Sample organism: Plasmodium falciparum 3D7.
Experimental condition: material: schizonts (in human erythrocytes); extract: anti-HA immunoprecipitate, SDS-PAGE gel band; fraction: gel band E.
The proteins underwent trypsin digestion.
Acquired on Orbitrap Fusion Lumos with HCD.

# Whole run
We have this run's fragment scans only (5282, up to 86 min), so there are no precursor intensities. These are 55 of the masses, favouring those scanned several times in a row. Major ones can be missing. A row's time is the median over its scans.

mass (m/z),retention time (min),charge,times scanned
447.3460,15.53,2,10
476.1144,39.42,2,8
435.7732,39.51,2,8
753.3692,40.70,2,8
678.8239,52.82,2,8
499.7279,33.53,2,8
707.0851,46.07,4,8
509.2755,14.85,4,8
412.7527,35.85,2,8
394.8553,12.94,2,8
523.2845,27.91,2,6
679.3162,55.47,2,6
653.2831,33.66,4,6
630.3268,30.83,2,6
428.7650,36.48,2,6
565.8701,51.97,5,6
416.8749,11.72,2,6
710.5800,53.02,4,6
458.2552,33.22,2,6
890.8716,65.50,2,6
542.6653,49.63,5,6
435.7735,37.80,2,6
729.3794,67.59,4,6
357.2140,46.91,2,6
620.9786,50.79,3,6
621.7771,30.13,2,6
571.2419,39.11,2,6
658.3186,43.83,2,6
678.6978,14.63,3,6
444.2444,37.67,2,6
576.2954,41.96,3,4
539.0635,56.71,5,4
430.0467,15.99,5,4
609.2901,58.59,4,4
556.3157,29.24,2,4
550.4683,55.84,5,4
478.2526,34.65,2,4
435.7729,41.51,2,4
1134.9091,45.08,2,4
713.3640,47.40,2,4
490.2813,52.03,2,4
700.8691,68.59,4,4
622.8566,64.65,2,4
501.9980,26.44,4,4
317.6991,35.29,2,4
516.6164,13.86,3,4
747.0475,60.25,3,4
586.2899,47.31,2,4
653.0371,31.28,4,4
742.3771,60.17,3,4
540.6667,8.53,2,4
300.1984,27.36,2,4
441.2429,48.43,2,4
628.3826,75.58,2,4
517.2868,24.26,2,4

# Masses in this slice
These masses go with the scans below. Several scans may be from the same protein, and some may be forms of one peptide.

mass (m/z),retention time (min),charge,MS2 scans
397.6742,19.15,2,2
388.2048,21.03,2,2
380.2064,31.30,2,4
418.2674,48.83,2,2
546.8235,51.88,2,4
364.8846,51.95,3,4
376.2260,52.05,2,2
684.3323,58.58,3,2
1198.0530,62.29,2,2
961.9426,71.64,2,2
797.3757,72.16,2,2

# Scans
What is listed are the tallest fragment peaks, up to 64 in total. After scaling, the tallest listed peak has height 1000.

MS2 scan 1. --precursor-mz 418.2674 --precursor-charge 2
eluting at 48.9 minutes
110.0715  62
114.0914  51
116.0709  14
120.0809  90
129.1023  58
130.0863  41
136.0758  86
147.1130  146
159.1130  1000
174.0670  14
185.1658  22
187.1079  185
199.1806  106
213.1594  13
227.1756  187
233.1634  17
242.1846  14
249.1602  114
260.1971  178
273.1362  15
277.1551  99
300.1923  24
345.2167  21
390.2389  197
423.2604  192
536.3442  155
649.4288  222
Peak annotations: {"129.10": "y1-H2O", "130.09": "y1-NH3", "136.08": "Imm-Y", "147.11": "y1", "159.11": "a2", "185.17": "internal VI-CO", "187.11": "b2", "199.18": "internal II-CO", "213.16": "internal VI", "227.18": "internal II", "242.18": "y2-H2O", "249.16": "internal IY-CO", "260.20": "y2", "277.16": "internal IY", "300.19": "b3", "390.24": "internal IIY", "423.26": "y3", "536.34": "y4", "649.43": "y5"}
Putative peptide: SVIIYIK
Match confidence: near certain, 99%

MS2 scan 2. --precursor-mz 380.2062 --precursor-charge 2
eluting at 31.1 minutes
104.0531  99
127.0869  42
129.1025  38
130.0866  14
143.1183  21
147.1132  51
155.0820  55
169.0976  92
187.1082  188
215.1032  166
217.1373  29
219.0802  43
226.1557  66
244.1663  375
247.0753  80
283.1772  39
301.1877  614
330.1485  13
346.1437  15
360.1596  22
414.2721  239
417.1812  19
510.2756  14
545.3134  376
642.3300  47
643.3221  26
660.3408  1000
Peak annotations: {"104.05": "Imm-M", "127.09": "internal GP-CO", "129.10": "y1-H2O", "130.09": "y1-NH3", "147.11": "y1", "155.08": "internal GP", "187.11": "a2", "215.10": "b2", "219.08": "internal DM-CO", "226.16": "y2-H2O", "244.17": "y2", "247.08": "internal DM", "283.18": "y3-H2O", "301.19": "y3", "346.14": "b3", "360.16": "internal DML", "414.27": "y4", "417.18": "internal DMLG", "545.31": "y5", "642.33": "y6-H2O", "660.34": "y6"}
Putative peptide: VDMLGPK
Match confidence: near certain, 99%

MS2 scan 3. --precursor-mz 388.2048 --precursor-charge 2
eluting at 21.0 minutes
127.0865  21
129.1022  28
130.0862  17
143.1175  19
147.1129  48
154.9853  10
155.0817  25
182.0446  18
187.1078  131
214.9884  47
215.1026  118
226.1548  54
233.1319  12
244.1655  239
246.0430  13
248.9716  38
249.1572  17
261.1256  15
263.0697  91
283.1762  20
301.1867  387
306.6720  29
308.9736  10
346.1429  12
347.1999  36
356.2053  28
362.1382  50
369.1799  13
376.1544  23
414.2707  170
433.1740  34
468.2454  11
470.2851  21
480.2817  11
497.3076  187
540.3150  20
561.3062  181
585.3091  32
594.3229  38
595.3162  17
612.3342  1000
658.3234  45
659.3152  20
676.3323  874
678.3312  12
Against scan 2, the neutral mass is about 16.00 Da heavier. Shared peaks include that scan's b2, y1, y2, y3 and y4. Moved by the same mass: that scan's b3 to 362.14, y5 to 561.31, y6 to 676.33.
Peak annotations: {"127.09": "internal GP-CO", "129.10": "y1-H2O", "130.09": "y1-NH3", "147.11": "y1", "155.08": "internal GP", "187.11": "a2", "215.10": "b2", "226.15": "y2-H2O", "233.13": "internal M(ox)L-CO", "244.17": "y2", "261.13": "internal M(ox)L", "263.07": "internal DM(ox)", "283.18": "y3-H2O", "301.19": "y3", "356.21": "prec-CH4SO++", "362.14": "b3", "376.15": "internal DM(ox)L", "414.27": "y4", "433.17": "internal DM(ox)LG", "468.25": "b5-CH4SO", "497.31": "y5-CH4SO", "561.31": "y5", "612.33": "y6-CH4SO", "658.32": "y6-H2O", "676.33": "y6"}
Putative peptide: VDM(ox)LGPK
Match confidence: near certain, 99%

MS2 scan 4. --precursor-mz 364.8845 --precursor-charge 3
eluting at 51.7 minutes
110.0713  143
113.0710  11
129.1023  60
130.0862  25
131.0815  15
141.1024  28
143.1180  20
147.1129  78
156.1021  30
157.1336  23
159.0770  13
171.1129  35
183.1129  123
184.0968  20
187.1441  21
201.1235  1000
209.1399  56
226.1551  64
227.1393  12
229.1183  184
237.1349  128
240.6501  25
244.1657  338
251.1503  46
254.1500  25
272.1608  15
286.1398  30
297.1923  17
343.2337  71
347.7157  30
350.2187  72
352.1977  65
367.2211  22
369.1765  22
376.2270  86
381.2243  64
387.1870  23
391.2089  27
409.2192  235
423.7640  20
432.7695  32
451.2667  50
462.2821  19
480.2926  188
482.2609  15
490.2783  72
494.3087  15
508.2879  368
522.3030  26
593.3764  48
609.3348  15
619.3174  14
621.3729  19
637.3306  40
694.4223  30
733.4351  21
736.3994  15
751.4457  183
Peak annotations: {"110.07": "Imm-H", "129.10": "y1-H2O", "130.09": "y1-NH3", "131.08": "internal GT-CO", "143.12": "internal LG-CO", "147.11": "y1", "159.08": "internal GT", "171.11": "internal LG", "201.12": "a2", "209.14": "internal HV-CO", "226.16": "y2-H2O", "227.14": "y2-NH3", "229.12": "b2", "237.13": "internal HV", "240.65": "y4++", "244.17": "y2", "251.15": "internal IH", "254.15": "internal LGT-H2O", "272.16": "internal LGT", "286.14": "internal DLG", "297.19": "y5++", "343.23": "y3", "347.72": "y6++", "350.22": "internal IHV", "352.20": "internal TIH", "367.22": "y7-H2O++", "376.23": "y7++", "387.19": "internal DLGT", "409.22": "internal GTIH", "423.76": "y8-H2O++", "432.77": "y8++", "451.27": "internal TIHV", "462.28": "y4-H2O", "480.29": "y4", "482.26": "b5-H2O", "490.28": "y9++", "593.38": "y5", "694.42": "y6", "733.44": "y7-H2O", "751.45": "y7"}
Putative peptide: LDLGTIHVPK
Match confidence: near certain, 99%

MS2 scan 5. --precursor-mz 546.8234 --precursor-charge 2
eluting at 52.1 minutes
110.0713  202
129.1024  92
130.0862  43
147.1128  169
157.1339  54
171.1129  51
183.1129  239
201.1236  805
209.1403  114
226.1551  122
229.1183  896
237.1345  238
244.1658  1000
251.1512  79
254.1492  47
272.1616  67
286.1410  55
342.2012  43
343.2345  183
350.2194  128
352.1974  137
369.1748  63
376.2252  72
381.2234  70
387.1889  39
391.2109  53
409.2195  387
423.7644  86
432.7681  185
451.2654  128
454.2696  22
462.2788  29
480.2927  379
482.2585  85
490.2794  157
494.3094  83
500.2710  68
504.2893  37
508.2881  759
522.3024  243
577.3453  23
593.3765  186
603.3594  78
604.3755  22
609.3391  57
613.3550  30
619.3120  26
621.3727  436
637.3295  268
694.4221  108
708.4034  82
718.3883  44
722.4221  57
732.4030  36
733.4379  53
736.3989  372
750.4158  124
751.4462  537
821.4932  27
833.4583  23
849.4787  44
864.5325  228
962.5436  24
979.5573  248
The same neutral mass as scan 4, in a different charge state and at about the same time. Shared peaks include scan 4's y3, y4, y5, y6, y7, y7++, y8++ and y9++.
Peak annotations: {"110.07": "Imm-H", "129.10": "y1-H2O", "130.09": "y1-NH3", "147.11": "y1", "171.11": "internal LG", "201.12": "a2", "209.14": "internal HV-CO", "226.16": "y2-H2O", "229.12": "b2", "237.13": "internal HV", "244.17": "y2", "251.15": "internal IH", "254.15": "internal LGT-H2O", "272.16": "internal LGT", "286.14": "internal DLG", "342.20": "b3", "343.23": "y3", "350.22": "internal IHV", "352.20": "internal TIH", "376.23": "y7++", "387.19": "internal DLGT", "409.22": "internal GTIH", "423.76": "y8-H2O++", "432.77": "y8++", "451.27": "internal TIHV", "462.28": "y4-H2O", "480.29": "y4", "482.26": "b5-H2O", "490.28": "y9++", "500.27": "b5", "593.38": "y5", "613.36": "b6", "694.42": "y6", "722.42": "a7", "732.40": "b7-H2O", "733.44": "y7-H2O", "750.42": "b7", "751.45": "y7", "821.49": "a8", "849.48": "b8", "864.53": "y8", "979.56": "y9"}
Putative peptide: LDLGTIHVPK
Match confidence: near certain, 99%

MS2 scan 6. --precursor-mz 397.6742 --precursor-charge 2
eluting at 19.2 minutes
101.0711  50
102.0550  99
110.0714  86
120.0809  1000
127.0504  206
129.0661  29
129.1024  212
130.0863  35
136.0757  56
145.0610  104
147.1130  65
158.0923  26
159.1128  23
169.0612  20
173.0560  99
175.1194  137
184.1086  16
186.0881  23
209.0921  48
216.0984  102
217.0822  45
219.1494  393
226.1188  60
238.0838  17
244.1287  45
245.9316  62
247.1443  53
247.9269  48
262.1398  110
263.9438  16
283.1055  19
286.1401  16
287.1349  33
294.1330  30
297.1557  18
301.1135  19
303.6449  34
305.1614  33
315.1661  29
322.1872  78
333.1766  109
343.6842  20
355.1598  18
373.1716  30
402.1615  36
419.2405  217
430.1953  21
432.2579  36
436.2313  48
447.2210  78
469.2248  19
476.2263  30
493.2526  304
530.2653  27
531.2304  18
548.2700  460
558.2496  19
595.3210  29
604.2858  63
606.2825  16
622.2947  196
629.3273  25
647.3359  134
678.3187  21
Peak annotations: {"102.06": "Imm-E", "120.08": "Imm-F", "145.06": "a2", "158.09": "y1-NH3", "173.06": "b2", "175.12": "y1", "283.11": "internal EGN-H2O", "301.11": "internal EGN", "305.16": "y2-NH3", "322.19": "y2", "436.23": "y3", "476.23": "y4-NH3", "493.25": "y4", "604.29": "y5-H2O", "622.29": "y5"}
Putative peptide: GDEGNFR
Match confidence: near certain, 99%

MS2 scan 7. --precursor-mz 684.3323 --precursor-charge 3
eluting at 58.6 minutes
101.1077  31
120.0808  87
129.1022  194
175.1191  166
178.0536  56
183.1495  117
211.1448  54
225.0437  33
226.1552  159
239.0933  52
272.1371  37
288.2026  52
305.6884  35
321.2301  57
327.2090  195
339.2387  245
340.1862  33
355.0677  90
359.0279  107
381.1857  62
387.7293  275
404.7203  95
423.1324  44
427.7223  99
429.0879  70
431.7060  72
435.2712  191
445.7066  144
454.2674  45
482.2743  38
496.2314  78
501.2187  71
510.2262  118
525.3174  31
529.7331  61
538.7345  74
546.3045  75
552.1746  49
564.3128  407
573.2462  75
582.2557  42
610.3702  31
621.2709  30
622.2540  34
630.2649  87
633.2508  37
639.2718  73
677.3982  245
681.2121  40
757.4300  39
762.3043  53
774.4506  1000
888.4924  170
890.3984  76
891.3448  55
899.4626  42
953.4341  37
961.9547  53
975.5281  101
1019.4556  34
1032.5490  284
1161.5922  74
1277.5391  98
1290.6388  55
Peak annotations: {"101.11": "a1", "120.08": "Imm-F", "175.12": "y1", "183.15": "internal PI-CO", "211.14": "internal PI", "226.16": "b2", "272.14": "internal DR", "288.20": "y2", "305.69": "b5++", "321.23": "b3-H2O", "339.24": "b3", "340.19": "internal PLE", "381.19": "b6++", "387.73": "y6++", "423.13": "internal DRC(triox)", "435.27": "y3", "445.71": "b7++", "454.27": "b4", "482.27": "internal PIDR", "501.22": "b8-H2O++", "510.23": "b8++", "529.73": "b9-H2O++", "538.73": "b9++", "546.30": "y4-H2O", "552.17": "internal DRC(triox)E", "564.31": "y4", "573.25": "b10-H2O++", "582.26": "b10++", "610.37": "b5", "630.26": "b11-H2O++", "639.27": "b11++", "677.40": "y5", "757.43": "y6-NH3", "762.30": "internal PIDRC(triox)E", "774.45": "y6", "888.49": "y7", "890.40": "b7", "953.43": "y16-NH3++", "961.95": "y16++", "975.53": "y8", "1019.46": "b8", "1032.55": "y9", "1161.59": "y10", "1277.54": "b11", "1290.64": "y11"}
Putative peptide: KPIDRC(triox)EEGSNPLEFLR
Match confidence: very likely, 90%

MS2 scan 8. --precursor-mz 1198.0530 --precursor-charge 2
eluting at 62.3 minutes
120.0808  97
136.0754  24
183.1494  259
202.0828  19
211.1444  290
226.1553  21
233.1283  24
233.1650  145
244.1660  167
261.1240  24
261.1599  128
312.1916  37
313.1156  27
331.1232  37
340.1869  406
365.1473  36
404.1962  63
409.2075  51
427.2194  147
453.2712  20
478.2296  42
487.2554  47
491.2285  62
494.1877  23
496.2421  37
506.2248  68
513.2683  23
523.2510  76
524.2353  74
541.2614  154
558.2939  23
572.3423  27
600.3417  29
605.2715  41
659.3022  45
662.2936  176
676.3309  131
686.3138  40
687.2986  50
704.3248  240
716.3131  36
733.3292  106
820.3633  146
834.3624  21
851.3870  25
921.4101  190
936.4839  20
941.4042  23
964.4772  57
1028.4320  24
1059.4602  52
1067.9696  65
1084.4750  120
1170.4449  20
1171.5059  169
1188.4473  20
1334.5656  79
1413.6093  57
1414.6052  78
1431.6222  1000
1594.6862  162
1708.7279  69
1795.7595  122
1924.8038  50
Peak annotations: {"120.08": "Imm-F", "136.08": "Imm-Y", "183.15": "internal LP-CO", "202.08": "internal SN", "211.14": "internal LP", "226.16": "y2-H2O", "233.13": "internal YP-CO", "233.17": "a2", "244.17": "y2", "261.12": "internal YP", "261.16": "b2", "313.12": "internal ESN-H2O", "331.12": "internal ESN", "340.19": "internal PLE", "365.15": "internal SNY", "404.20": "y3", "427.22": "internal PLES", "453.27": "internal LPLE", "491.23": "y4", "494.19": "internal ESNY", "541.26": "internal PLESN", "572.34": "a5", "600.34": "b5", "605.27": "y5", "662.29": "y6", "704.32": "internal PLESNY", "716.31": "y13++", "733.33": "y7", "820.36": "y8", "921.41": "y9", "936.48": "a8", "964.48": "b8", "1059.46": "y19-NH3++", "1067.97": "y19++", "1084.48": "y10", "1171.51": "y11", "1334.57": "y12", "1413.61": "y13-H2O", "1414.61": "y13-NH3", "1431.62": "y13", "1594.69": "y14", "1708.73": "y15", "1795.76": "y16", "1924.80": "y17"}
Putative peptide: FLPLESNYPYSYTSAGNSC(cam)PK
Match confidence: near certain, 99%

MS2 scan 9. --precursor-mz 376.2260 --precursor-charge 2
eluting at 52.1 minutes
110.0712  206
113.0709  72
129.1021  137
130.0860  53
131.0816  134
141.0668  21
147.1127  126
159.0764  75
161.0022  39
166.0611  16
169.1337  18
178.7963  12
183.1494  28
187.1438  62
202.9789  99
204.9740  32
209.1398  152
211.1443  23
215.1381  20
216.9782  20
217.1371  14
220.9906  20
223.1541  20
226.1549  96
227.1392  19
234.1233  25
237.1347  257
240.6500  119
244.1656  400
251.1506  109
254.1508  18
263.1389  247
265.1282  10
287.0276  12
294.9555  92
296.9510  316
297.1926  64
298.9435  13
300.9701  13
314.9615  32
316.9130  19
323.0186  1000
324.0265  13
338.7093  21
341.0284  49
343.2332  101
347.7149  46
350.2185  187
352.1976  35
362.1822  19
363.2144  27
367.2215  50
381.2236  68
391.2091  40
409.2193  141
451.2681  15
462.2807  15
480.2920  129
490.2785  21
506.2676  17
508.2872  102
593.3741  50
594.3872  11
Against scan 4, the neutral mass is about 341.19 Da lighter. Shared peaks include that scan's y1, y2, y3, y4, y4++, y5, y5++ and y6++.
Peak annotations: {"110.07": "Imm-H", "129.10": "y1-H2O", "130.09": "y1-NH3", "131.08": "a2", "141.07": "b2-H2O", "147.11": "y1", "159.08": "b2", "226.15": "y2-H2O", "227.14": "y2-NH3", "240.65": "y4++", "244.17": "y2", "254.15": "b3-H2O", "297.19": "y5++", "338.71": "y6-H2O++", "343.23": "y3", "347.71": "y6++", "350.22": "internal IHV", "352.20": "internal TIH", "367.22": "prec-H2O++", "381.22": "a4", "391.21": "b4-H2O", "409.22": "b4", "451.27": "internal TIHV", "462.28": "y4-H2O", "480.29": "y4", "490.28": "b5-H2O", "508.29": "b5", "593.37": "y5"}
Putative peptide: GTIHVPK
Match confidence: near certain, 99%

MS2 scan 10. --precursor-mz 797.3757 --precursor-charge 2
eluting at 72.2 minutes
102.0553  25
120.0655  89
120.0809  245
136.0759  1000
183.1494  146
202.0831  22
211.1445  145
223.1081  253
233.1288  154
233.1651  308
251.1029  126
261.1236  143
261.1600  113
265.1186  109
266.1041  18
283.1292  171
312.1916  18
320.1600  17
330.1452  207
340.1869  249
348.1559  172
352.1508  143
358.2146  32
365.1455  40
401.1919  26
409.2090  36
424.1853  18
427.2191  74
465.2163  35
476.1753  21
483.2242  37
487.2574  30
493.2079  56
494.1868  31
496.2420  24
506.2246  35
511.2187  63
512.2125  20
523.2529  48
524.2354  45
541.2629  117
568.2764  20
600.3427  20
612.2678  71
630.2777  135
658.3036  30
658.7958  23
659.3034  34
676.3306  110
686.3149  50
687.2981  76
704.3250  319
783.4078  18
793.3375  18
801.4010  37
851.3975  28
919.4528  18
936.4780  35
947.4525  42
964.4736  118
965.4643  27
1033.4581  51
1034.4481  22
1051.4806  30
Against scan 8, the neutral mass is about 801.35 Da lighter. The peaks in common include that scan's b2, b5 and b8. Shifted by that mass: that scan's y13 to 630.28 (y5 here), y14 to 793.34 (y6 here).
Peak annotations: {"102.06": "y1-H2O", "120.07": "y1", "120.08": "Imm-F", "136.08": "Imm-Y", "183.15": "internal LP-CO", "202.08": "internal SN", "211.14": "internal LP", "223.11": "internal YS-CO", "233.13": "internal YP-CO", "233.17": "a2", "251.10": "internal YS", "261.12": "internal YP", "261.16": "b2", "265.12": "y2-H2O", "283.13": "y2", "330.15": "internal PYS-H2O", "340.19": "internal PLE", "348.16": "internal PYS", "352.15": "y3-H2O", "358.21": "b3", "365.15": "internal SNY", "424.19": "internal YPY", "427.22": "internal PLES", "494.19": "internal ESNY", "511.22": "internal YPYS", "541.26": "internal PLESN", "600.34": "b5", "612.27": "y5-H2O", "630.28": "y5", "704.33": "internal PLESNY", "783.41": "b7-H2O", "793.34": "y6", "801.40": "b7", "936.48": "a8", "947.45": "b8-NH3", "964.47": "b8"}
Putative peptide: FLPLESNYPYSYT
Match confidence: near certain, 99%

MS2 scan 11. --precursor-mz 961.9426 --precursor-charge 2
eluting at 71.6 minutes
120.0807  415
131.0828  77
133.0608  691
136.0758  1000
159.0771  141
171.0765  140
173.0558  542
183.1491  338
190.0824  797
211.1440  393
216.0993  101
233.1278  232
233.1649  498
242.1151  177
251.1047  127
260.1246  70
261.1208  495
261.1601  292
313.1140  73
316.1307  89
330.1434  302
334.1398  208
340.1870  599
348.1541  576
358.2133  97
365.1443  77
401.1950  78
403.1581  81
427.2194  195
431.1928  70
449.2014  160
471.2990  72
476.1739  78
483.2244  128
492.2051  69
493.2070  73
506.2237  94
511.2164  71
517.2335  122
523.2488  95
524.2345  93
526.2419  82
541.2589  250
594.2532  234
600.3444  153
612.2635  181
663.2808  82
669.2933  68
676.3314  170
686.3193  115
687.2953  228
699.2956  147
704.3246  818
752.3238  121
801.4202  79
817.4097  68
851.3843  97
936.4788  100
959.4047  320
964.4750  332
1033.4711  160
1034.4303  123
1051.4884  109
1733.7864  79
Relative to scan 10, this peptide measures about 329.13 Da heavier. Recurring here: that scan's b2, b3, b5 and b8. Moved by the same mass: that scan's y1 to 449.20 (y5 here), y2 to 612.26 (y6 here), y5 to 959.40 (y9 here).
Peak annotations: {"120.08": "Imm-F", "131.08": "internal SA-CO", "133.06": "y1", "136.08": "Imm-Y", "159.08": "internal SA", "173.06": "y2-NH3", "183.15": "internal LP-CO", "190.08": "y2", "211.14": "internal LP", "216.10": "internal SAG", "233.16": "a2", "242.12": "internal TSA-H2O", "251.10": "internal YS", "260.12": "internal TSA", "261.12": "y3", "261.16": "b2", "330.14": "y4-H2O", "340.19": "internal PLE", "348.15": "y4", "358.21": "b3", "365.14": "internal SNY", "427.22": "internal PLES", "431.19": "y5-H2O", "449.20": "y5", "471.30": "b4", "511.22": "internal YPYS", "541.26": "internal PLESN", "594.25": "y6-H2O", "600.34": "b5", "612.26": "y6", "699.30": "y7", "704.32": "internal PLESNY", "801.42": "b7", "936.48": "a8", "959.40": "y9", "964.48": "b8", "1733.79": "b15"}
Putative peptide: FLPLESNYPYSYTSAGN
Match confidence: near certain, 99%

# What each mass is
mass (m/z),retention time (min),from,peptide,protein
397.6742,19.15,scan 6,GDEGNFR,SERA6
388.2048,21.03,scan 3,VDM(ox)LGPK,SERA6
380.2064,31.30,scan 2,VDMLGPK,SERA6
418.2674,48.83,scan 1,SVIIYIK,SERA6
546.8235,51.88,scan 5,LDLGTIHVPK,SERA6
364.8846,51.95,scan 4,LDLGTIHVPK,SERA6
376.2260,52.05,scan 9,GTIHVPK,SERA6
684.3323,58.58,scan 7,KPIDRC(triox)EEGSNPLEFLR,SERA6
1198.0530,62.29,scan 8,FLPLESNYPYSYTSAGNSC(cam)PK,SERA6
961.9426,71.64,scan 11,FLPLESNYPYSYTSAGN,SERA6
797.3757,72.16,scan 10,FLPLESNYPYSYT,SERA6

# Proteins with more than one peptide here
- Scans 1, 2, 3, 4, 5, 6, 7, 8, 9, 10 and 11: 9 peptides of Serine-repeat antigen protein 6 (SERA6, Q9TY96). These scans cover residues 679-695, 702-722, 779-785, 842-855 and 870-879 of its 1031 residues.